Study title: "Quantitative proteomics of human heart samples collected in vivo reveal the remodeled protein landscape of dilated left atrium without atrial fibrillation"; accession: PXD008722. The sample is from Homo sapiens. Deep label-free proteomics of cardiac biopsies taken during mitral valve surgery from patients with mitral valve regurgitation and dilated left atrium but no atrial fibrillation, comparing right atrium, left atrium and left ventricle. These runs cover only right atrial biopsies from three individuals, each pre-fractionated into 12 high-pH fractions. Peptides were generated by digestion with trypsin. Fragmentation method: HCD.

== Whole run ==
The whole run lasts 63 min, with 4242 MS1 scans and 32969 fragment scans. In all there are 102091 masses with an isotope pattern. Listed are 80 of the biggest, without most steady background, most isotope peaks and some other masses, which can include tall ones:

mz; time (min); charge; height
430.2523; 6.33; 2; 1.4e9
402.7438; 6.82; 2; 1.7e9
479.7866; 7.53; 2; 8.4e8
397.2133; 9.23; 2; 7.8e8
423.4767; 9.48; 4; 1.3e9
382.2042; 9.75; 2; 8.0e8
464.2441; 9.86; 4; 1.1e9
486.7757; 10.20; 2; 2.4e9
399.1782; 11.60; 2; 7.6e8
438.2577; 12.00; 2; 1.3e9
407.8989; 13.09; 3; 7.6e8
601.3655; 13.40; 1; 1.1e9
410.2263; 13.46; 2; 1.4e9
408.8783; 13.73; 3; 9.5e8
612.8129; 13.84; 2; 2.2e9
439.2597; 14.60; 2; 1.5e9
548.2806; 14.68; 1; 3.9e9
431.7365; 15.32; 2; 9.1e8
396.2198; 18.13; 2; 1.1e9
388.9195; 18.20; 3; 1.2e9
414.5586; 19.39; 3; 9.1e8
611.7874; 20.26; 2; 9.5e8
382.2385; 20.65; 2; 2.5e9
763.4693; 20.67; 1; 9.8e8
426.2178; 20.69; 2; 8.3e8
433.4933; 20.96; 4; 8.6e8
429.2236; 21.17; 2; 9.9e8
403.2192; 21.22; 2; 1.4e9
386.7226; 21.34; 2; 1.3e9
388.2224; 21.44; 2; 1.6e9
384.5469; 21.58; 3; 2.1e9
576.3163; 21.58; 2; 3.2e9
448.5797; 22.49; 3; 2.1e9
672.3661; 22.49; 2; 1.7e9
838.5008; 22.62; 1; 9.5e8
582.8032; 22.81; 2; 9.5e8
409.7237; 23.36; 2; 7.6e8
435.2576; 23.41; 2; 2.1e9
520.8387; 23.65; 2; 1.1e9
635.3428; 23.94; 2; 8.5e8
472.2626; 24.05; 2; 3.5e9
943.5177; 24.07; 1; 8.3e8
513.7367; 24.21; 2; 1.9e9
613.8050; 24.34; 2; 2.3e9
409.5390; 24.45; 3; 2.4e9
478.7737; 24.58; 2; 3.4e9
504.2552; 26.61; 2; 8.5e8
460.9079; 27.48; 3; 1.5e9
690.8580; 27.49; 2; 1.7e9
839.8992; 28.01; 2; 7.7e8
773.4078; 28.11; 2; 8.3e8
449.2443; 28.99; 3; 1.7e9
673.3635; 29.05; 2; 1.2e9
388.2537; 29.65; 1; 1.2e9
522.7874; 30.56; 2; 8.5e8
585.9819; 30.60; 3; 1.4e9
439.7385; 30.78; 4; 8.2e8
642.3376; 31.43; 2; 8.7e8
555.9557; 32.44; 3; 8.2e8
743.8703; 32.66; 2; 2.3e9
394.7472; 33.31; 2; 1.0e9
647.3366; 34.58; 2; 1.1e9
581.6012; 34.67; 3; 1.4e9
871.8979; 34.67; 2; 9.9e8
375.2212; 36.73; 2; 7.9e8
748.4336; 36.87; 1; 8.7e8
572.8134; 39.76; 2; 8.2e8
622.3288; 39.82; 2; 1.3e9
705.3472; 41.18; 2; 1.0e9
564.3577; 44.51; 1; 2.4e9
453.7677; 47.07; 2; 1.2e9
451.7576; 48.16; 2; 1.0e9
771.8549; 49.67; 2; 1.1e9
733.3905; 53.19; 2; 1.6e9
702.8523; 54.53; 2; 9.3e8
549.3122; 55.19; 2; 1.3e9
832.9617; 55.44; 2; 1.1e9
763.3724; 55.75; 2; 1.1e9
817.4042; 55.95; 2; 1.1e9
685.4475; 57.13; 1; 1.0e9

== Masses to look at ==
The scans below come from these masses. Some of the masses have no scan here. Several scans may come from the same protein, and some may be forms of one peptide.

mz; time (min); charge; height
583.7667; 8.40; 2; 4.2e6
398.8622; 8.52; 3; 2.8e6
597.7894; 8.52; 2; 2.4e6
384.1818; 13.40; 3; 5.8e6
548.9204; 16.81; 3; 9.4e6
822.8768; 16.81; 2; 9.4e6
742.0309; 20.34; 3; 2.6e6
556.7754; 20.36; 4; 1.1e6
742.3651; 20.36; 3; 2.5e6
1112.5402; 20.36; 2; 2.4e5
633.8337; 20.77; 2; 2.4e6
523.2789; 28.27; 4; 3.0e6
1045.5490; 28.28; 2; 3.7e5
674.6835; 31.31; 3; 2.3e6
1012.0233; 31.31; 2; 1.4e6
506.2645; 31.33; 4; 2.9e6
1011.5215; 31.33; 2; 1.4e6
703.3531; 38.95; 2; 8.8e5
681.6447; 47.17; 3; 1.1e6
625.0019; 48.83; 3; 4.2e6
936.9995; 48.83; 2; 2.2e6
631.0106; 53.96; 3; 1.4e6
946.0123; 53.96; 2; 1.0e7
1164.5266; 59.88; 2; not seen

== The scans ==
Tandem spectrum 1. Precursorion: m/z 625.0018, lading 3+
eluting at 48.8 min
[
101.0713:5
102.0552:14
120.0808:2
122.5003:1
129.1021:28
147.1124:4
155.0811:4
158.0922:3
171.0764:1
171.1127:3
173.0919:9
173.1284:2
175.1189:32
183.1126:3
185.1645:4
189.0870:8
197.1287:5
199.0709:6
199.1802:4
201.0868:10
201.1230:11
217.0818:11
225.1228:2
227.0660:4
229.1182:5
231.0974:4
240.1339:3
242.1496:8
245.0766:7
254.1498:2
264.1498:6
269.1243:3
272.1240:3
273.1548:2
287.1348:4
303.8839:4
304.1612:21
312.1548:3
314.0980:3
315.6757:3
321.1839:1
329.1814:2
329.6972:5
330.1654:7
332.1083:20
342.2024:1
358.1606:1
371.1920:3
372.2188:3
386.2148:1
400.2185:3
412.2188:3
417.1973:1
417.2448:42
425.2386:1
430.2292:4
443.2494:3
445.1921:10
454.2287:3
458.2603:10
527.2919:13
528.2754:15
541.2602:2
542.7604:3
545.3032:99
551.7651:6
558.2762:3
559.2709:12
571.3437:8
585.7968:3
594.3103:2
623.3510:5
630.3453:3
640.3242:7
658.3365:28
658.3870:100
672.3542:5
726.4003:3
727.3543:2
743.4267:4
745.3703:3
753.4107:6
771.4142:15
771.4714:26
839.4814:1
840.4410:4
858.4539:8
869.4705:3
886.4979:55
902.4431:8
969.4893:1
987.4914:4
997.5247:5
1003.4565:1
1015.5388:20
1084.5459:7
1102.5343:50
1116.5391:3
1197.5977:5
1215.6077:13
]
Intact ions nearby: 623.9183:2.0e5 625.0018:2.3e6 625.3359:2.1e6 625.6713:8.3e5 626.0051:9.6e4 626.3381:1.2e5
Peak annotations: 175.1189 (y1) | 304.1612 (y2) | 417.2448 (y3) | 545.3032 (y4) | 273.1548 (y4 2+) | 658.3870 (y5) | 329.6972 (y5 2+) | 771.4714 (y6) | 886.4979 (y7) | 1015.5388 (y8) | 201.0868 (b2) | 329.1814 (b3) | 430.2292 (b4) | 559.2709 (b5) | 658.3365 (b6) | 386.2148 (b7 2+) | 858.4539 (b8) | 987.4914 (b9) | 1102.5343 (b10) | 551.7651 (b10 2+) | 1215.6077 (b11) | 158.0922 (y1-NH3) | 287.1348 (y2-NH3) | 400.2185 (y3-NH3) | 527.2919 (y4-H2O) | 528.2754 (y4-NH3) | 264.1498 (y4-H2O 2+) | 321.1839 (y5-NH3 2+) | 869.4705 (y7-NH3) | 997.5247 (y8-H2O) | 312.1548 (b3-NH3) | 412.2188 (b4-H2O) | 541.2602 (b5-H2O) | 640.3242 (b6-H2O) | 753.4107 (b7-H2O) | 840.4410 (b8-H2O) | 969.4893 (b9-H2O) | 542.7604 (b10-H2O 2+) | 1197.5977 (b11-H2O) | 173.0919 (a2) | 630.3453 (a6) | 173.1284 (internal LS-CO) | 183.1126 (internal LS-H2O) | 189.0870 (internal SE-CO) | 199.0709 (internal SE-H2O) | 201.1230 (internal LS) | 217.0818 (internal SE) | 227.0660 (internal ED-H2O) | 229.1182 (internal EV) | 231.0974 (internal TE) | 242.1496 (internal LQ) | 245.0766 (internal ED) | 314.0980 (internal SED-H2O) | 330.1654 (internal TEV) | 332.1083 (internal SED) | 342.2024 (internal EVL) | 358.1606 (internal EDL) | 371.1920 (internal QIE) | 443.2494 (internal TEVL) | 445.1921 (internal LSED) | 458.2603 (internal KTEV) | 101.0713 (Q immonium) | 102.0552 (E immonium)
Potential peptides:
  AEKTEVLSEDLLQIER	99%
Source protein: Rho GTPase-activating protein 17 (ARHGAP17, Q68EM7)

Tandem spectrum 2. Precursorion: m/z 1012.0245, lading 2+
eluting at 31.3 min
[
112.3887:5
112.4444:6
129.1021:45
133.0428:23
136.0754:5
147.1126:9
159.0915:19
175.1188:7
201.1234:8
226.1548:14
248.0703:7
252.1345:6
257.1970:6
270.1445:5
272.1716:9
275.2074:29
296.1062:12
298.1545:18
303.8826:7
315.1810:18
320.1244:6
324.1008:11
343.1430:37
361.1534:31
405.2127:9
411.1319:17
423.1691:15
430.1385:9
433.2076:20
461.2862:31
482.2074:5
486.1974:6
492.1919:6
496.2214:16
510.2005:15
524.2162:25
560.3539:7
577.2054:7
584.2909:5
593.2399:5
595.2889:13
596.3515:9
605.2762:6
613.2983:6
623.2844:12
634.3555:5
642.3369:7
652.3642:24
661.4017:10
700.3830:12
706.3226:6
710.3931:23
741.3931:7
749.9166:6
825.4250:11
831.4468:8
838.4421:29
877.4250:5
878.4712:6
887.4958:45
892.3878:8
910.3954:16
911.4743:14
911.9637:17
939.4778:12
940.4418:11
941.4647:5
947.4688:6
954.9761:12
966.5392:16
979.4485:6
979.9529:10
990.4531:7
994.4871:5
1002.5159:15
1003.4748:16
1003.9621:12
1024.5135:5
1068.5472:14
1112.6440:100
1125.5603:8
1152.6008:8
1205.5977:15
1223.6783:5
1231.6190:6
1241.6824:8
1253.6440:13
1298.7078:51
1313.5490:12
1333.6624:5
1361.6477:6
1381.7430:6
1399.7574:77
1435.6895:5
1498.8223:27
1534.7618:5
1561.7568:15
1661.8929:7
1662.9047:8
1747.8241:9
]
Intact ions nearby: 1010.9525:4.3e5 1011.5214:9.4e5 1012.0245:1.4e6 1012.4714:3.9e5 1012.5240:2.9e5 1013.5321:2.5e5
Peak annotations: 147.1126 (y1) | 275.2074 (y2) | 461.2862 (y3) | 560.3539 (y4) | 661.4017 (y5) | 887.4958 (y7) | 1112.6440 (y9) | 1241.6824 (y10) | 1298.7078 (y11) | 1399.7574 (y12) | 700.3830 (y12 2+) | 1498.8223 (y13) | 749.9166 (y13 2+) | 1661.8929 (y14) | 831.4468 (y14 2+) | 954.9761 (y16 2+) | 201.1234 (b2) | 361.1534 (b3) | 524.2162 (b4) | 623.2844 (b5) | 910.3954 (b8) | 1361.6477 (b12) | 1561.7568 (b14) | 1747.8241 (b15) | 129.1021 (y1-H2O) | 257.1970 (y2-H2O) | 1223.6783 (y10-H2O) | 1381.7430 (y12-H2O) | 343.1430 (b3-H2O) | 605.2762 (b5-H2O) | 706.3226 (b6-H2O) | 892.3878 (b8-H2O) | 496.2214 (a4) | 595.2889 (a5) | 1002.5159 (precursor-H2O 2+) | 226.1548 (internal PK) | 248.0703 (internal SC(cam)) | 296.1062 (internal C(cam)Y-CO) | 315.1810 (internal WK) | 324.1008 (internal C(cam)Y) | 411.1319 (internal SC(cam)Y) | 423.1691 (internal C(cam)YV) | 510.2005 (internal SC(cam)YV) | 613.2983 (internal PETVW) | 652.3642 (internal PKPETV) | 741.3931 (internal PETVWK) | 133.0428 (C(cam) immonium) | 136.0754 (Y immonium) | 159.0915 (W immonium) | 1662.9047 (y14 isotope)
Potential peptides:
  LSC(cam)YVTGEPKPETVWKK as its M+1 isotope	99%
Source protein: Obscurin (OBSCN, Q5VST9)

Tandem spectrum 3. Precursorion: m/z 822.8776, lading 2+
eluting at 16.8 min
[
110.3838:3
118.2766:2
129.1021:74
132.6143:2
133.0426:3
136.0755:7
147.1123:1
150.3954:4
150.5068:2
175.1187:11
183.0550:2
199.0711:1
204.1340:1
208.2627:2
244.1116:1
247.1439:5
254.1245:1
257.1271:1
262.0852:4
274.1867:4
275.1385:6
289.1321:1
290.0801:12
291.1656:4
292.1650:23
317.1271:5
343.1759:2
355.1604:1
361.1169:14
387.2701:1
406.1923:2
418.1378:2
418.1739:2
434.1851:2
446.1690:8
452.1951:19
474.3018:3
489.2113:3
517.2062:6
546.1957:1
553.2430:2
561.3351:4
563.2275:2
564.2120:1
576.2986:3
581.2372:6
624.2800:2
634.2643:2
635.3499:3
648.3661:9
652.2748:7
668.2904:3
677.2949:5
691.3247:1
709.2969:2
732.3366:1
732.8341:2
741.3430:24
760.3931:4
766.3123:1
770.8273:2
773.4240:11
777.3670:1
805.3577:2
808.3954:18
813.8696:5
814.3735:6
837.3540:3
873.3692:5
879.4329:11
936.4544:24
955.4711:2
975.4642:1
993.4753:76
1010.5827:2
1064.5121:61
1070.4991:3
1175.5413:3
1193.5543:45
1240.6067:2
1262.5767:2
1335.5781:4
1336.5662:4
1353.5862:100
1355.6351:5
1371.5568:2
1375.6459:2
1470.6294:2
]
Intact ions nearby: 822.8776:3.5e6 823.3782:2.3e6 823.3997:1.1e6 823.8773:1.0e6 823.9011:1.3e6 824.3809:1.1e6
Peak annotations: 175.1187 (y1) | 274.1867 (y2) | 387.2701 (y3) | 474.3018 (y4) | 561.3351 (y5) | 648.3661 (y6) | 808.3954 (y7) | 879.4329 (y8) | 936.4544 (y9) | 993.4753 (y10) | 1064.5121 (y11) | 1193.5543 (y12) | 1353.5862 (y13) | 677.2949 (y13 2+) | 741.3430 (y14 2+) | 292.1650 (b2) | 452.1951 (b3) | 581.2372 (b4) | 652.2748 (b5) | 709.2969 (b6) | 766.3123 (b7) | 837.3540 (b8) | 1371.5568 (b13) | 1470.6294 (b14) | 975.4642 (y10-H2O) | 1175.5413 (y12-H2O) | 1335.5781 (y13-H2O) | 1336.5662 (y13-NH3) | 668.2904 (y13-H2O 2+) | 732.3366 (y14-H2O 2+) | 732.8341 (y14-NH3 2+) | 275.1385 (b2-NH3) | 434.1851 (b3-H2O) | 563.2275 (b4-H2O) | 564.2120 (b4-NH3) | 634.2643 (b5-H2O) | 553.2430 (a4) | 624.2800 (a5) | 813.8696 (precursor-H2O 2+) | 262.0852 (internal C(cam)E-CO) | 289.1321 (internal KC(cam)) | 290.0801 (internal C(cam)E) | 361.1169 (internal C(cam)EA) | 418.1378 (internal C(cam)EAG) | 418.1739 (internal KC(cam)E) | 489.2113 (internal KC(cam)EA) | 133.0426 (C(cam) immonium) | 136.0755 (Y immonium) | 814.3735 (precursor-H2O 2+ isotope)
Potential peptides:
  YKC(cam)EAGGAC(cam)SSSIVR	99%
Source protein: Obscurin (OBSCN, Q5VST9)

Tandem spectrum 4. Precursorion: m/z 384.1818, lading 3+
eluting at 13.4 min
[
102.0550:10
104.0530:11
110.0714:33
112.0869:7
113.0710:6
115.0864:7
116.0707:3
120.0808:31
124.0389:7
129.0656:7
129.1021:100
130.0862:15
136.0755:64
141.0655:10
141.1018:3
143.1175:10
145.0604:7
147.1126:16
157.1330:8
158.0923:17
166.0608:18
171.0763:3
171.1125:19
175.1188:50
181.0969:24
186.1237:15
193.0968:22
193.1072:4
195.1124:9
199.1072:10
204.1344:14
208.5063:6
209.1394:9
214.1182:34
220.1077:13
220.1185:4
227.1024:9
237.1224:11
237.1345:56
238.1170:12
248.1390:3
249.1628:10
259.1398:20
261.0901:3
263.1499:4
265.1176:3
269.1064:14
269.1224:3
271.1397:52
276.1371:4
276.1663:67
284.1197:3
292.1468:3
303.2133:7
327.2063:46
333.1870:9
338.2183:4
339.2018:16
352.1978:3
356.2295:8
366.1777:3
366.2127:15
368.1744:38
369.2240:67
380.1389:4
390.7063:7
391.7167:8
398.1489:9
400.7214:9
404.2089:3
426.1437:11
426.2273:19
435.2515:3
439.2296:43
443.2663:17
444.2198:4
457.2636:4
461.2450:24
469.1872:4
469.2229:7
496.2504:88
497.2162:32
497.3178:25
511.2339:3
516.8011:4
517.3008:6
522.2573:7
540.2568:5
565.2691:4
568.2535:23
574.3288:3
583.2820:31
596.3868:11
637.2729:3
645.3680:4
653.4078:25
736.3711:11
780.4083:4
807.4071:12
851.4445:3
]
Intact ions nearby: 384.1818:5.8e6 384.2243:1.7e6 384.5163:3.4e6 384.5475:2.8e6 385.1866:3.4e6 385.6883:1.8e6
Peak annotations: 175.1188 (y1) | 276.1663 (y2) | 439.2296 (y3) | 220.1185 (y3 2+) | 496.2504 (y4) | 583.2820 (y5) | 292.1468 (y5 2+) | 237.1345 (b2) | 368.1744 (b3) | 497.2162 (b4) | 568.2535 (b5) | 158.0923 (y1-NH3) | 259.1398 (y2-NH3) | 565.2691 (y5-H2O) | 637.2729 (b6-H2O) | 209.1394 (a2) | 469.2229 (a4) | 540.2568 (a5) | 380.1389 (internal HME-H2O) | 398.1489 (internal HME) | 469.1872 (internal HMEA) | 102.0550 (E immonium) | 104.0530 (M immonium) | 110.0714 (H immonium) | 112.0869 (R-NH3 immonium) | 136.0755 (Y immonium)
Potential peptides:
  VHMEASGYTR	99%
Source protein: a variant or close relative of Obscurin (OBSCN, Q5VST9)

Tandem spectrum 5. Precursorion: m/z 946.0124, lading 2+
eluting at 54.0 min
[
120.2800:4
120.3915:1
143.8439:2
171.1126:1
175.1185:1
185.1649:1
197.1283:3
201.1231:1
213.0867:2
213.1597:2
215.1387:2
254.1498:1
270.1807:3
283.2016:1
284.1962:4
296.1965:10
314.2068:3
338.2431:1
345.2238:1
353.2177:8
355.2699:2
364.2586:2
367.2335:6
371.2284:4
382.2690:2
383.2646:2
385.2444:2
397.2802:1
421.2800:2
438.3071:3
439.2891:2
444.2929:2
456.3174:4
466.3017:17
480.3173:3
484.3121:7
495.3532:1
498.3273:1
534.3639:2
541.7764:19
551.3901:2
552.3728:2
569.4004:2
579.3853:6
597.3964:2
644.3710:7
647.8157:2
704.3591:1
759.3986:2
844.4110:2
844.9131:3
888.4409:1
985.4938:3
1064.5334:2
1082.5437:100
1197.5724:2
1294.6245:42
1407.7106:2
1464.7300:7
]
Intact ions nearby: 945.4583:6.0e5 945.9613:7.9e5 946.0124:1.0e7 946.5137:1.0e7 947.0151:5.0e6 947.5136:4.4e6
Peak annotations: 175.1185 (y1) | 345.2238 (y3) | 444.2929 (y4) | 644.3710 (y6) | 759.3986 (y7) | 888.4409 (y8) | 985.4938 (y9) | 1082.5437 (y10) | 541.7764 (y10 2+) | 1197.5724 (y11) | 1294.6245 (y12) | 647.8157 (y12 2+) | 1407.7106 (y13) | 704.3591 (y13 2+) | 1464.7300 (y14) | 215.1387 (b2) | 314.2068 (b3) | 484.3121 (b5) | 597.3964 (b6) | 1064.5334 (y10-H2O) | 197.1283 (b2-H2O) | 296.1965 (b3-H2O) | 466.3017 (b5-H2O) | 579.3853 (b6-H2O) | 456.3174 (a5) | 569.4004 (a6) | 171.1126 (internal LG) | 185.1649 (internal VL-CO) | 201.1231 (internal TV) | 213.0867 (internal PD) | 213.1597 (internal VL) | 270.1807 (internal VLG) | 284.1962 (internal LGL) | 371.2284 (internal TVLG) | 383.2646 (internal VLGL)
Potential peptides:
  LTVLGLPDPPEDAEVVAR	99%
Source protein: Obscurin (OBSCN, Q5VST9)

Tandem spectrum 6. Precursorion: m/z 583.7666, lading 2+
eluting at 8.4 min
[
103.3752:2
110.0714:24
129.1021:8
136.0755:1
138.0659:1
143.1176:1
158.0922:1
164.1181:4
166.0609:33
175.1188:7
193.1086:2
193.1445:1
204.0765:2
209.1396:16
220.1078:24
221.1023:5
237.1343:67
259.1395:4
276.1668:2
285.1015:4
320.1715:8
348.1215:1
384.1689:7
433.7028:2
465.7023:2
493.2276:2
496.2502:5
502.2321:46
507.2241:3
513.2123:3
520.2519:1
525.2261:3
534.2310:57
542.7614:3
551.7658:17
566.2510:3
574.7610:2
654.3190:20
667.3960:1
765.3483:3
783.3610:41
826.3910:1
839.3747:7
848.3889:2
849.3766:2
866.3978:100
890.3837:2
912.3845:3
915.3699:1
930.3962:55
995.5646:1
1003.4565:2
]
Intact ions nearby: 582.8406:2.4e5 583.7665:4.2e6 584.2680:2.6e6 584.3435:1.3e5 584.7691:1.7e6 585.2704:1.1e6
Against scan 4, the neutral mass is about 16.00 Da heavier. Recurring here: scan 4's b2, y1, y2 and y4. Shifted by that mass: that scan's b3 to 384.1689, b4 to 513.2123.
Peak annotations: 175.1188 (y1) | 276.1668 (y2) | 496.2502 (y4) | 654.3190 (y6) | 783.3610 (y7) | 930.3962 (y8) | 465.7023 (y8 2+) | 534.2310 (y9 2+) | 237.1343 (b2) | 384.1689 (b3) | 513.2123 (b4) | 158.0922 (y1-NH3) | 259.1395 (y2-NH3) | 566.2510 (y5-NH3) | 765.3483 (y7-H2O) | 866.3978 (y8-CH4SO) | 912.3845 (y8-H2O) | 433.7028 (y8-CH4SO 2+) | 1003.4565 (y9-CH4SO) | 502.2321 (y9-CH4SO 2+) | 525.2261 (y9-H2O 2+) | 320.1715 (b3-CH4SO) | 520.2519 (b5-CH4SO) | 209.1396 (a2) | 551.7658 (precursor-CH4SO 2+) | 574.7610 (precursor-H2O 2+) | 285.1015 (internal HM(ox)) | 348.1215 (internal M(ox)EA) | 110.0714 (H immonium) | 136.0755 (Y immonium)
Potential peptides:
  VHM(ox)EASGYTR	99%
Source protein: a variant or close relative of Obscurin (OBSCN, Q5VST9)

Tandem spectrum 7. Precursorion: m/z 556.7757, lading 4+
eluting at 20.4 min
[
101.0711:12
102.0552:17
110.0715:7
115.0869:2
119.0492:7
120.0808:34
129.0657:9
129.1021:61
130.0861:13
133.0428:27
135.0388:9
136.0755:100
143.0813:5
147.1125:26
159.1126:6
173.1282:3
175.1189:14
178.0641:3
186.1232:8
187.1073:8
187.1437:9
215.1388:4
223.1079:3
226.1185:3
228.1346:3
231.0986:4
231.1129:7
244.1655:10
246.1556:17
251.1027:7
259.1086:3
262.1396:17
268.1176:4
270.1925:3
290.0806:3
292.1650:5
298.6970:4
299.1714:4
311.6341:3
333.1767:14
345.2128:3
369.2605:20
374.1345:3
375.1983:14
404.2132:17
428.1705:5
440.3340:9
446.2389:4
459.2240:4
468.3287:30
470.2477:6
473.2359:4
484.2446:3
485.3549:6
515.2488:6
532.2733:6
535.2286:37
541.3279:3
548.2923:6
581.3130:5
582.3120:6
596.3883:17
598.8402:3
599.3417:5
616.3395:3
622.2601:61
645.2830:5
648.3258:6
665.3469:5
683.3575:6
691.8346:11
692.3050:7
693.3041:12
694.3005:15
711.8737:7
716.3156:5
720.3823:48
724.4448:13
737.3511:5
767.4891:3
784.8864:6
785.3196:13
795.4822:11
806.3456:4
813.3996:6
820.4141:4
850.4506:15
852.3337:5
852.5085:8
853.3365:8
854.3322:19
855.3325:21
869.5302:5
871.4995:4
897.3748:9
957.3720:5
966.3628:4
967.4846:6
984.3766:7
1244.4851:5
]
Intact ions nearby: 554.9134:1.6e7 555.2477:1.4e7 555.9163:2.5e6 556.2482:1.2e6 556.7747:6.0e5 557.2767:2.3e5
Peak annotations: 175.1189 (y1) | 246.1556 (y2) | 375.1983 (y3) | 535.2286 (y4) | 268.1176 (y4 2+) | 622.2601 (y5) | 311.6341 (y5 2+) | 785.3196 (y6) | 957.3720 (y8) | 1244.4851 (y11) | 270.1925 (b2) | 369.2605 (b3) | 468.3287 (b4) | 596.3883 (b5) | 298.6970 (b5 2+) | 724.4448 (b6) | 795.4822 (b7) | 852.5085 (b8) | 541.3279 (b10 2+) | 598.8402 (b11 2+) | 720.3823 (b14 2+) | 806.3456 (y15-NH3 2+) | 711.8737 (b14-NH3 2+) | 440.3340 (a4) | 767.4891 (a7) | 129.0657 (internal AG) | 186.1232 (internal GK) | 223.1079 (internal YS-CO) | 228.1346 (internal VQ) | 251.1027 (internal YS) | 290.0806 (internal C(cam)E) | 101.0711 (Q immonium) | 102.0552 (E immonium) | 133.0428 (C(cam) immonium) | 136.0755 (Y immonium)
Potential peptides:
  RLVVQQAGKTDAGDYSC(cam)EAR	99%
Source protein: Obscurin (OBSCN, Q5VST9)

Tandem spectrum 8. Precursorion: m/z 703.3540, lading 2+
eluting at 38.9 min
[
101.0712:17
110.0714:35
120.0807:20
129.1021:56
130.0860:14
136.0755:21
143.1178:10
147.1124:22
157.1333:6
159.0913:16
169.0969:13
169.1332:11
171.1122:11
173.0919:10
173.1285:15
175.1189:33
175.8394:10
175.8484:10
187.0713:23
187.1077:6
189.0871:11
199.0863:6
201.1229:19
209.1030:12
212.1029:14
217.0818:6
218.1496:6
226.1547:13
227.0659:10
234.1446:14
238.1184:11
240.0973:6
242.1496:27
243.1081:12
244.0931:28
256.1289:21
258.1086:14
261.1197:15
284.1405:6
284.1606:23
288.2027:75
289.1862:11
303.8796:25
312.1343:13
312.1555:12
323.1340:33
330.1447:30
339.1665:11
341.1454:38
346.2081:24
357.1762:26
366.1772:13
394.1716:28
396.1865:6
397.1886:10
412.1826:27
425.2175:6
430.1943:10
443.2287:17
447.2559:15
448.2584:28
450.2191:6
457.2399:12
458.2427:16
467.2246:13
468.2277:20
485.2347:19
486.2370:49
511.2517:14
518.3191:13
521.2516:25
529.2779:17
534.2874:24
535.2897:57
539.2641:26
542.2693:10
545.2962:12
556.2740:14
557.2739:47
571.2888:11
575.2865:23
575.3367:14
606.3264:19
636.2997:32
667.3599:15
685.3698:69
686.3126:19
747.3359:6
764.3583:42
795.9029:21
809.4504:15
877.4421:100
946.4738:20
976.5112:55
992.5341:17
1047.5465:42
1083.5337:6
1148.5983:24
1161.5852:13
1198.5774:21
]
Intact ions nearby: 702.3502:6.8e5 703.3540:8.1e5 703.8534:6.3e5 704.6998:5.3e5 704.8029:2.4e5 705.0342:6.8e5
Peak annotations: 147.1124 (y1) | 234.1446 (y2) | 636.2997 (y5) | 764.3583 (y6) | 877.4421 (y7) | 976.5112 (y8) | 1047.5465 (y9) | 1148.5983 (y10) | 187.0713 (b2) | 258.1086 (b3) | 430.1943 (b5) | 129.1021 (y1-H2O) | 130.0860 (y1-NH3) | 747.3359 (y6-NH3) | 240.0973 (b3-H2O) | 341.1454 (b4-H2O) | 412.1826 (b5-H2O) | 511.2517 (b6-H2O) | 101.0712 (Q immonium)
Potential peptides:
  EGATAVLQC(cam)ELSK	99%
Source protein: Obscurin (OBSCN, Q5VST9)

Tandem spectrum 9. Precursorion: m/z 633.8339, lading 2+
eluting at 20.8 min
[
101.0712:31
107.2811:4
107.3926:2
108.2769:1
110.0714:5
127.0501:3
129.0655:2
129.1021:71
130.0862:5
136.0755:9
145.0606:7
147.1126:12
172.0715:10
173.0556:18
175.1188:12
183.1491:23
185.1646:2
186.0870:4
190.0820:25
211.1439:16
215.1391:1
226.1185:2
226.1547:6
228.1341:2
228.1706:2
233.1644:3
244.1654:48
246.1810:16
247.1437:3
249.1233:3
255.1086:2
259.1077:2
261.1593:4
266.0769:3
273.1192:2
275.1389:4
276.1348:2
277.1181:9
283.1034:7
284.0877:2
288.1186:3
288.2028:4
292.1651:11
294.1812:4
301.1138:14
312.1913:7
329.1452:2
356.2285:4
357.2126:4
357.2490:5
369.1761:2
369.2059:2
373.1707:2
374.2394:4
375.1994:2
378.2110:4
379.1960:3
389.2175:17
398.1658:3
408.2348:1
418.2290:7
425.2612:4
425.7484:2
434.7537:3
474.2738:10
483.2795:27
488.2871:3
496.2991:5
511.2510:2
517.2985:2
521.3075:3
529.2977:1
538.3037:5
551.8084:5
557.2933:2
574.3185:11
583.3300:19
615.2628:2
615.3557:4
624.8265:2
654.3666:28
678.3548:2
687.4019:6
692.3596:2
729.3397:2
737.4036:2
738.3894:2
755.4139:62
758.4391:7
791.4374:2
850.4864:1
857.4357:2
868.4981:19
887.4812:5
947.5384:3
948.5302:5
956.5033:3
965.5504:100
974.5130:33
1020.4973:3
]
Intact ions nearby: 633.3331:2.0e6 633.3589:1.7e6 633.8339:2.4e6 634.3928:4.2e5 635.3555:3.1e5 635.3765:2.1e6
Peak annotations: 175.1188 (y1) | 288.2028 (y2) | 425.2612 (y3) | 496.2991 (y4) | 583.3300 (y5) | 654.3666 (y6) | 755.4139 (y7) | 378.2110 (y7 2+) | 868.4981 (y8) | 434.7537 (y8 2+) | 965.5504 (y9) | 483.2795 (y9 2+) | 173.0556 (b2) | 301.1138 (b3) | 398.1658 (b4) | 511.2510 (b5) | 408.2348 (y3-NH3) | 737.4036 (y7-H2O) | 738.3894 (y7-NH3) | 369.2059 (y7-H2O 2+) | 850.4864 (y8-H2O) | 425.7484 (y8-H2O 2+) | 947.5384 (y9-H2O) | 948.5302 (y9-NH3) | 474.2738 (y9-H2O 2+) | 538.3037 (y10-H2O 2+) | 283.1034 (b3-H2O) | 284.0877 (b3-NH3) | 145.0606 (a2) | 273.1192 (a3) | 183.1491 (internal PL-CO) | 186.0870 (internal GQ) | 211.1439 (internal PL) | 215.1391 (internal LT) | 226.1185 (internal QP) | 294.1812 (internal PLT-H2O) | 312.1913 (internal PLT) | 101.0712 (Q immonium) | 110.0714 (H immonium)
Potential peptides:
  DGQPLTASAHIR as its M+1 isotope	99%
Source protein: Obscurin (OBSCN, Q5VST9)

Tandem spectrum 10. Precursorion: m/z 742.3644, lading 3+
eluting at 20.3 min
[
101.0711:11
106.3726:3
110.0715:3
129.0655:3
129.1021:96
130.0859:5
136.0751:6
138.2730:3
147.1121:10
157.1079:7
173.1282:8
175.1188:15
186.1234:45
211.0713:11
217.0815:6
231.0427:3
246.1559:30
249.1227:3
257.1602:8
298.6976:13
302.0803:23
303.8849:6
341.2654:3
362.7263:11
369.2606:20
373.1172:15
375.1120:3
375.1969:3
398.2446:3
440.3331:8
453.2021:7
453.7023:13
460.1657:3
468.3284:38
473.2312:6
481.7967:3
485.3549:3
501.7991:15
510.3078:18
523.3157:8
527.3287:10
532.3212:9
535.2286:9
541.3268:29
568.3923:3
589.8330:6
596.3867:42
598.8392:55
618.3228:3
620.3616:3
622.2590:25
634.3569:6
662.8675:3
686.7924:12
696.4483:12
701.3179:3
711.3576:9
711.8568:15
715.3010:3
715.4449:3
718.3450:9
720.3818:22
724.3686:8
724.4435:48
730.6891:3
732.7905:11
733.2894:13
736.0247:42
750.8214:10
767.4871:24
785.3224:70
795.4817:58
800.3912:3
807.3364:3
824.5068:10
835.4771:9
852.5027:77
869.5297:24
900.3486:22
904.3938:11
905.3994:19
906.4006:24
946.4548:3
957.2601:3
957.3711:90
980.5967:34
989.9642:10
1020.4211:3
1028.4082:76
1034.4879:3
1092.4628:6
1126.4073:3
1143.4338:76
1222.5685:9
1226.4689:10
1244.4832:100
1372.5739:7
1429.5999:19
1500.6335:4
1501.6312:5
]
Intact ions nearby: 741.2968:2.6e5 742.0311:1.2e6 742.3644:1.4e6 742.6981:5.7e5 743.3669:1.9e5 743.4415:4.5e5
Peak annotations: 175.1188 (y1) | 246.1559 (y2) | 375.1969 (y3) | 535.2286 (y4) | 622.2590 (y5) | 785.3224 (y6) | 900.3486 (y7) | 957.3711 (y8) | 1028.4082 (y9) | 1143.4338 (y10) | 1244.4832 (y11) | 1372.5739 (y12) | 686.7924 (y12 2+) | 1429.5999 (y13) | 715.3010 (y13 2+) | 1500.6335 (y14) | 750.8214 (y14 2+) | 1034.4879 (y19 2+) | 369.2606 (b3) | 468.3284 (b4) | 596.3867 (b5) | 298.6976 (b5 2+) | 724.4435 (b6) | 362.7263 (b6 2+) | 795.4817 (b7) | 398.2446 (b7 2+) | 852.5027 (b8) | 980.5967 (b9) | 541.3268 (b10 2+) | 598.8392 (b11 2+) | 634.3569 (b12 2+) | 662.8675 (b13 2+) | 720.3818 (b14 2+) | 989.9642 (b18 2+) | 157.1079 (y1-H2O) | 1126.4073 (y10-NH3) | 1226.4689 (y11-H2O) | 835.4771 (b8-NH3) | 481.7967 (b9-H2O 2+) | 532.3212 (b10-H2O 2+) | 589.8330 (b11-H2O 2+) | 341.2654 (a3) | 440.3331 (a4) | 568.3923 (a5) | 696.4483 (a6) | 767.4871 (a7) | 824.5068 (a8) | 736.0247 (precursor-H2O 3+) | 129.0655 (internal AG) | 186.1234 (internal GK) | 217.0815 (internal TD) | 257.1602 (internal AGK) | 101.0711 (Q immonium) | 136.0751 (Y immonium) | 1501.6312 (y14 isotope)
Potential peptides:
  RLVVQQAGKTDAGDYSC(cam)EAR as its M+1 isotope	99%
Source protein: Obscurin (OBSCN, Q5VST9)

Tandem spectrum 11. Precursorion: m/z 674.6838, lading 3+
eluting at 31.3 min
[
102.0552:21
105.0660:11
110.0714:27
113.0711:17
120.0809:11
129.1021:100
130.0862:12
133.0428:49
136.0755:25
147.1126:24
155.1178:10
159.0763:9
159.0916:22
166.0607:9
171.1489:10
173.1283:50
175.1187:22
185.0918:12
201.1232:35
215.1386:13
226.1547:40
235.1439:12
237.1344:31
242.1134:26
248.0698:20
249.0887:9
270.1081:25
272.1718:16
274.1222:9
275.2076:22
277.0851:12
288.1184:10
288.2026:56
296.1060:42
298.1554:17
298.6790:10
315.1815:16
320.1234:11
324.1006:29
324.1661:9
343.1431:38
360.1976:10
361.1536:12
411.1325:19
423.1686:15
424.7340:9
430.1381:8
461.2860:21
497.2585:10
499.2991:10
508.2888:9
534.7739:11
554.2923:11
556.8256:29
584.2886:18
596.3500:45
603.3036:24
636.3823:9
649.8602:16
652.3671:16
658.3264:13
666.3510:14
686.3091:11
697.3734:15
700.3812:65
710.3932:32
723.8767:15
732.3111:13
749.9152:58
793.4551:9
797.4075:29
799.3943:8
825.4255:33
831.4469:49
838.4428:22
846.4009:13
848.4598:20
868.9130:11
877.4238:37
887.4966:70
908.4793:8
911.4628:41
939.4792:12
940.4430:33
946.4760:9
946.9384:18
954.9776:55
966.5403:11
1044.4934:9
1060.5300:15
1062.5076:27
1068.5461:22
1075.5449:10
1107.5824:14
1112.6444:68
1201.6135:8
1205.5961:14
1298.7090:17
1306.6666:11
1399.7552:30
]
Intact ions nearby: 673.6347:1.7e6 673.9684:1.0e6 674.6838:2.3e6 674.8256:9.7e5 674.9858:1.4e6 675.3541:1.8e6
Peak annotations: 147.1126 (y1) | 275.2076 (y2) | 461.2860 (y3) | 887.4966 (y7) | 1112.6444 (y9) | 556.8256 (y9 2+) | 1298.7090 (y11) | 649.8602 (y11 2+) | 1399.7552 (y12) | 700.3812 (y12 2+) | 749.9152 (y13 2+) | 831.4469 (y14 2+) | 911.4628 (y15 2+) | 954.9776 (y16 2+) | 201.1232 (b2) | 361.1536 (b3) | 129.1021 (y1-H2O) | 130.0862 (y1-NH3) | 499.2991 (y8-H2O 2+) | 343.1431 (b3-H2O) | 173.1283 (a2) | 270.1081 (internal TGE-H2O) | 288.1184 (internal TGE) | 411.1325 (internal SC(cam)Y) | 423.1686 (internal C(cam)YV) | 652.3671 (internal PKPETV) | 102.0552 (E immonium) | 133.0428 (C(cam) immonium) | 136.0755 (Y immonium) | 159.0916 (W immonium)
Potential peptides:
  LSC(cam)YVTGEPKPETVWKK	99%
Source protein: Obscurin (OBSCN, Q5VST9)
Probable second peptide in the scan: M(ox)EGDLNEM(ox)EIQLSHANR, 3+, precursor 673.63. Ions: 175.1187 (y1) | 277.0851 (b2) | 360.1976 (y3) | 497.2585 (y4) | 584.2886 (y5) | 697.3734 (y6) | 825.4255 (y7)

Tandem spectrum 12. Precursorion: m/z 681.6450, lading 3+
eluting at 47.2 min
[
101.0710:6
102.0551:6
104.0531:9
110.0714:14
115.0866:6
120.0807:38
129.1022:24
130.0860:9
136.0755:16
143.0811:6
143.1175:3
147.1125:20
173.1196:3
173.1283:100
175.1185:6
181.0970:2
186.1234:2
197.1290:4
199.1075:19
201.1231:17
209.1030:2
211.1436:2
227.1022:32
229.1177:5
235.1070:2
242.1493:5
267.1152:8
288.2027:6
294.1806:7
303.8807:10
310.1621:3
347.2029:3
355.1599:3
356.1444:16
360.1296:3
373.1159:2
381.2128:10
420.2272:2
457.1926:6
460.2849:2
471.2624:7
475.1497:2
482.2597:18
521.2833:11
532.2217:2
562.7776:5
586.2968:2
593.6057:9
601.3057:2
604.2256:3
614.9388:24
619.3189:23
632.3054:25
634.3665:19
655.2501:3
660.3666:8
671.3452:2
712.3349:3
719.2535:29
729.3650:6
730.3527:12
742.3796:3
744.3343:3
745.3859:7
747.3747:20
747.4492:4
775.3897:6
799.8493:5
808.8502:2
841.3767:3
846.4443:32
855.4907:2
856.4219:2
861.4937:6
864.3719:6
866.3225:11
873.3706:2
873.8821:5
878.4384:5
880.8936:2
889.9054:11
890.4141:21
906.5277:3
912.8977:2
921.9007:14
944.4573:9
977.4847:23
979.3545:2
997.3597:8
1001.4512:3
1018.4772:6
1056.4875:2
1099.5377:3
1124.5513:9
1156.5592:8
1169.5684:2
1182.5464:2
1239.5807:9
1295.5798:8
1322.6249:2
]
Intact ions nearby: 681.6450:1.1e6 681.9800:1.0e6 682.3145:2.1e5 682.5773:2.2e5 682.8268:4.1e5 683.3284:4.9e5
Peak annotations: 147.1125 (y1) | 294.1806 (y2) | 381.2128 (y3) | 482.2597 (y4) | 619.3189 (y5) | 310.1621 (y5 2+) | 747.3747 (y6) | 846.4443 (y7) | 977.4847 (y8) | 1124.5513 (y9) | 562.7776 (y9 2+) | 1239.5807 (y10) | 744.3343 (y12 2+) | 808.8502 (y13 2+) | 873.3706 (y14 2+) | 921.9007 (y15 2+) | 614.9388 (y15 3+) | 201.1231 (b2) | 129.1022 (y1-H2O) | 130.0860 (y1-NH3) | 601.3057 (y5-H2O) | 729.3650 (y6-H2O) | 730.3527 (y6-NH3) | 712.3349 (y12-CH4SO 2+) | 799.8493 (y13-H2O 2+) | 841.3767 (y14-CH4SO 2+) | 864.3719 (y14-H2O 2+) | 889.9054 (y15-CH4SO 2+) | 912.8977 (y15-H2O 2+) | 173.1283 (a2) | 199.1075 (internal PE-CO) | 211.1436 (internal LP) | 227.1022 (internal PE) | 235.1070 (internal SF) | 356.1444 (internal PEE) | 457.1926 (internal PEET) | 604.2256 (internal PEETM(ox)) | 719.2535 (internal PEETM(ox)D) | 101.0710 (Q immonium) | 102.0551 (E immonium) | 104.0531 (M immonium) | 110.0714 (H immonium) | 120.0807 (F immonium) | 890.4141 (y15-CH4SO 2+ isotope)
Potential peptides:
  SLPEETM(ox)DFMVQHTSFK	99%
Source protein: Sulfotransferase 1A3 (SULT1A3, P0DMM9)

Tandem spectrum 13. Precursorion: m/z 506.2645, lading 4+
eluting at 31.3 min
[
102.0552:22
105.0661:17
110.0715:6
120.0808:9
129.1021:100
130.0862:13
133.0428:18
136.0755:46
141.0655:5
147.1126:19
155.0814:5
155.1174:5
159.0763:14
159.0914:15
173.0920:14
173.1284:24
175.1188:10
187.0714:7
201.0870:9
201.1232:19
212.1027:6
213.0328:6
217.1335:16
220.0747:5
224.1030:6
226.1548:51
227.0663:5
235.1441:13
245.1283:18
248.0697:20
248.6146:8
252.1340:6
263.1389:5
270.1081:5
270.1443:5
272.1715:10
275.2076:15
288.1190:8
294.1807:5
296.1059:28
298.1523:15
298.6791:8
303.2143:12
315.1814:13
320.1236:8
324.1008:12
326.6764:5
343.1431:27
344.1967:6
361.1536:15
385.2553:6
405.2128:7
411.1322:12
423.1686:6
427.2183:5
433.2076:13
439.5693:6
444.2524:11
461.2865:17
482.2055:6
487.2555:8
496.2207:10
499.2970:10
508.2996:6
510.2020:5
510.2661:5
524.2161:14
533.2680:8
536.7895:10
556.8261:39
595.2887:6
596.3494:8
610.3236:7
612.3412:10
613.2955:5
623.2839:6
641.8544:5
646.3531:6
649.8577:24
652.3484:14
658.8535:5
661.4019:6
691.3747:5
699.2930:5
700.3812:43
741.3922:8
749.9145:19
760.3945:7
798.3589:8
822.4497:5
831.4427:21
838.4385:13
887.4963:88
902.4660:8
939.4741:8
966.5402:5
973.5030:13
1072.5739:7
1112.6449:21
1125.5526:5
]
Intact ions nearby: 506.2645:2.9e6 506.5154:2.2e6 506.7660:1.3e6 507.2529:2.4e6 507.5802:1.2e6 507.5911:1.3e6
The same neutral mass as scan 11, at another charge and at about the same time. Recurring here: that scan's y3, y7, y9, y9 2+, y11 2+, y12 2+, y13 2+ and y14 2+.
Peak annotations: 147.1126 (y1) | 275.2076 (y2) | 461.2865 (y3) | 661.4019 (y5) | 887.4963 (y7) | 444.2524 (y7 2+) | 508.2996 (y8 2+) | 1112.6449 (y9) | 556.8261 (y9 2+) | 649.8577 (y11 2+) | 700.3812 (y12 2+) | 749.9145 (y13 2+) | 831.4427 (y14 2+) | 201.1232 (b2) | 361.1536 (b3) | 524.2161 (b4) | 623.2839 (b5) | 129.1021 (y1-H2O) | 130.0862 (y1-NH3) | 499.2970 (y8-H2O 2+) | 612.3412 (y10-H2O 2+) | 691.3747 (y12-H2O 2+) | 822.4497 (y14-H2O 2+) | 343.1431 (b3-H2O) | 173.1284 (a2) | 496.2207 (a4) | 595.2887 (a5) | 141.0655 (internal TG-H2O) | 159.0763 (internal TG) | 187.0714 (internal GE) | 220.0747 (internal SC(cam)-CO) | 226.1548 (internal PK) | 235.1441 (internal YV-CO) | 248.0697 (internal SC(cam)) | 263.1389 (internal YV) | 270.1081 (internal TGE-H2O) | 288.1190 (internal TGE) | 296.1059 (internal C(cam)Y-CO) | 315.1814 (internal WK) | 324.1008 (internal C(cam)Y) | 411.1322 (internal SC(cam)Y) | 423.1686 (internal C(cam)YV) | 427.2183 (internal PETV) | 510.2020 (internal SC(cam)YV) | 613.2955 (internal PETVW) | 741.3922 (internal PETVWK) | 102.0552 (E immonium) | 133.0428 (C(cam) immonium) | 136.0755 (Y immonium) | 159.0914 (W immonium)
Potential peptides:
  LSC(cam)YVTGEPKPETVWKK	99%
Source protein: Obscurin (OBSCN, Q5VST9)

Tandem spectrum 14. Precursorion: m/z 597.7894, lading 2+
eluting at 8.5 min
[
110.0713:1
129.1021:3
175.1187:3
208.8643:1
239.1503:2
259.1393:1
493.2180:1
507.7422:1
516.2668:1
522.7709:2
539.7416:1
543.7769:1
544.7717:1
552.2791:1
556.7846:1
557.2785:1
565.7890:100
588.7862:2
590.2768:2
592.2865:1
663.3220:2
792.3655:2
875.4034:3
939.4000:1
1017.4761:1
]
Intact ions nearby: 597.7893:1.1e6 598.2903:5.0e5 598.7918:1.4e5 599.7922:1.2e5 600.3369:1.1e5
Peak annotations: 175.1187 (y1) | 493.2180 (y4) | 592.2865 (y5) | 663.3220 (y6) | 792.3655 (y7) | 939.4000 (y8) | 259.1393 (y2-NH3) | 875.4034 (y8-CH4SO) | 539.7416 (y9-NH3 2+) | 239.1503 (b2-NH3) | 565.7890 (precursor-CH4SO 2+) | 588.7862 (precursor-H2O 2+)
Potential peptides:
  VRM(ox)EAVGC(cam)TR	90%
Source protein: Obscurin (OBSCN, Q5VST9)

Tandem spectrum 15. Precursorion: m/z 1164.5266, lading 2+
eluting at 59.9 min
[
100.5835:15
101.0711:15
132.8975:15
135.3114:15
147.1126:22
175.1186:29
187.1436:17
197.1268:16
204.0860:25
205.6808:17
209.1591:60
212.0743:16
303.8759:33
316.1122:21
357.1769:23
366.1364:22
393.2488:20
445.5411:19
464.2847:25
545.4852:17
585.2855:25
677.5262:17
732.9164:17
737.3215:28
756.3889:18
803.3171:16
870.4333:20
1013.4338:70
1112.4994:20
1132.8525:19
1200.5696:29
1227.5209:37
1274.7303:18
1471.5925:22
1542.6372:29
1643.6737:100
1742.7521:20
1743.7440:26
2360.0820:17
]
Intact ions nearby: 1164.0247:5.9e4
Peak annotations: 175.1186 (y1) | 737.3215 (y6) | 1013.4338 (y8) | 1112.4994 (y9) | 1227.5209 (y10) | 1471.5925 (y12) | 1542.6372 (y13) | 1643.6737 (y14) | 1742.7521 (y15) | 585.2855 (b6) | 316.1122 (internal DAE) | 1743.7440 (y15 isotope)
Potential peptides:
  GLVDAEVTADEDVEFSC(cam)EVSR as its M+1 isotope	90%
Source protein: Obscurin (OBSCN, Q5VST9)

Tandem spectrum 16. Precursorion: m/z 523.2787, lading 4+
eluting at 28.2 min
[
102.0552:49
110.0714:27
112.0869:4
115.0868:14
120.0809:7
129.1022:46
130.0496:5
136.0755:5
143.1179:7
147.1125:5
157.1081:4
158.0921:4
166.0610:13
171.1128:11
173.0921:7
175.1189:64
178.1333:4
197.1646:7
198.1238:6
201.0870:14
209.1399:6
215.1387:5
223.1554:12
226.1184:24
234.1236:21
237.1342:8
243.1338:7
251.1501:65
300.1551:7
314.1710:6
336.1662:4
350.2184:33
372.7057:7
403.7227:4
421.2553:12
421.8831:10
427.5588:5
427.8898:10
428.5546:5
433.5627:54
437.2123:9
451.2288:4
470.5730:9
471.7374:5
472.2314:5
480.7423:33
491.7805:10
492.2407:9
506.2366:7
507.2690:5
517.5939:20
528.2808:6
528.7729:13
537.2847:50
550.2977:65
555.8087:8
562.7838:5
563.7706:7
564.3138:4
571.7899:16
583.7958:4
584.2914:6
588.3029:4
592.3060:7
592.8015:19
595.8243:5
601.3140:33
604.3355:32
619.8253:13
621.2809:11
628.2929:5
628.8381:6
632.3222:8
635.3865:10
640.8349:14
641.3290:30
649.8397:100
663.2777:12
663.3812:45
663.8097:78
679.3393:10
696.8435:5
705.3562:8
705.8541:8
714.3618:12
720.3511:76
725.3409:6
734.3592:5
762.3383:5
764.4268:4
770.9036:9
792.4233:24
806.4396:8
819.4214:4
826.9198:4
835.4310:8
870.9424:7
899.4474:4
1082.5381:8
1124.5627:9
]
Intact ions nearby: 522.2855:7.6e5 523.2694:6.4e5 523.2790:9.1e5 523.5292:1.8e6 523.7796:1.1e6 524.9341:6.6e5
Peak annotations: 175.1189 (y1) | 588.3029 (y4) | 372.7057 (y5 2+) | 480.7423 (y7 2+) | 537.2847 (y8 2+) | 601.3140 (y9 2+) | 649.8397 (y10 2+) | 433.5627 (y10 3+) | 714.3618 (y11 2+) | 770.9036 (y12 2+) | 835.4310 (y13 2+) | 870.9424 (y14 2+) | 251.1501 (b2) | 350.2184 (b3) | 421.2553 (b4) | 550.2977 (b5) | 663.3812 (b6) | 792.4233 (b7) | 157.1081 (y1-H2O) | 158.0921 (y1-NH3) | 471.7374 (y7-H2O 2+) | 472.2314 (y7-NH3 2+) | 528.2808 (y8-H2O 2+) | 528.7729 (y8-NH3 2+) | 592.3060 (y9-H2O 2+) | 592.8015 (y9-NH3 2+) | 640.8349 (y10-H2O 2+) | 641.3290 (y10-NH3 2+) | 705.3562 (y11-H2O 2+) | 705.8541 (y11-NH3 2+) | 223.1554 (a2) | 635.3865 (a6) | 764.4268 (a7) | 143.1179 (internal VA-CO) | 171.1128 (internal VA) | 173.0921 (internal AE-CO) | 198.1238 (internal PQ-CO) | 201.0870 (internal AE) | 209.1399 (internal HV-CO) | 215.1387 (internal EL-CO) | 226.1184 (internal PQ) | 237.1342 (internal HV) | 243.1338 (internal EL) | 300.1551 (internal VAE) | 314.1710 (internal AEL) | 437.2123 (internal HVAE) | 102.0552 (E immonium) | 110.0714 (H immonium) | 112.0869 (R-NH3 immonium)
Potential peptides:
  LHVAELEPQISERPC(cam)RR	99%
Source protein: Obscurin (OBSCN, Q5VST9)

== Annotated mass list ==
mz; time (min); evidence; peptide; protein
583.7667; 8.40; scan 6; VHM(ox)EASGYTR; a variant or close relative of OBSCN
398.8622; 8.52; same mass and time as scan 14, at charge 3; VRM(ox)EAVGC(cam)TR; OBSCN
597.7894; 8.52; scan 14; VRM(ox)EAVGC(cam)TR; OBSCN
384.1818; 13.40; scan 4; VHMEASGYTR; a variant or close relative of OBSCN
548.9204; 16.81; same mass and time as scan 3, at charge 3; YKC(cam)EAGGAC(cam)SSSIVR; OBSCN
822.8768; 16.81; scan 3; YKC(cam)EAGGAC(cam)SSSIVR; OBSCN
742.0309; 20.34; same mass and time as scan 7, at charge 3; RLVVQQAGKTDAGDYSC(cam)EAR; OBSCN
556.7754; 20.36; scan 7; RLVVQQAGKTDAGDYSC(cam)EAR; OBSCN
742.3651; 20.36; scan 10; RLVVQQAGKTDAGDYSC(cam)EAR as its M+1 isotope; OBSCN
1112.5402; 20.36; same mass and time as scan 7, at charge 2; RLVVQQAGKTDAGDYSC(cam)EAR; OBSCN
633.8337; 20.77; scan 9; DGQPLTASAHIR as its M+1 isotope; OBSCN
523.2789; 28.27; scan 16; LHVAELEPQISERPC(cam)RR; OBSCN
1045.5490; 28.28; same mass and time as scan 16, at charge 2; LHVAELEPQISERPC(cam)RR; OBSCN
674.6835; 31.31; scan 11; LSC(cam)YVTGEPKPETVWKK; OBSCN
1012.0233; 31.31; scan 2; LSC(cam)YVTGEPKPETVWKK as its M+1 isotope; OBSCN
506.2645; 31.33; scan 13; LSC(cam)YVTGEPKPETVWKK; OBSCN
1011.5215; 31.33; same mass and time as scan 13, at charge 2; LSC(cam)YVTGEPKPETVWKK; OBSCN
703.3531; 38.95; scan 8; EGATAVLQC(cam)ELSK; OBSCN
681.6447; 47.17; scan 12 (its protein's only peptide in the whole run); SLPEETM(ox)DFMVQHTSFK; SULT1A3 (rests on one peptide)
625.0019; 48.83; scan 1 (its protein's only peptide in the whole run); AEKTEVLSEDLLQIER; ARHGAP17 (rests on one peptide)
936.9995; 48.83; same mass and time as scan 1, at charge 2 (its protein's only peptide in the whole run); AEKTEVLSEDLLQIER; ARHGAP17 (rests on one peptide)
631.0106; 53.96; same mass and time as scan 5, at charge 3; LTVLGLPDPPEDAEVVAR; OBSCN
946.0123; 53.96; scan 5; LTVLGLPDPPEDAEVVAR; OBSCN
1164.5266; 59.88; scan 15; GLVDAEVTADEDVEFSC(cam)EVSR as its M+1 isotope; OBSCN

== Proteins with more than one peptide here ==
- Scans 2, 3, 4, 5, 6, 7, 8, 9, 10, 11, 13, 14, 15 and 16: 10 peptides of Obscurin (OBSCN, Q5VST9) or of its close relatives.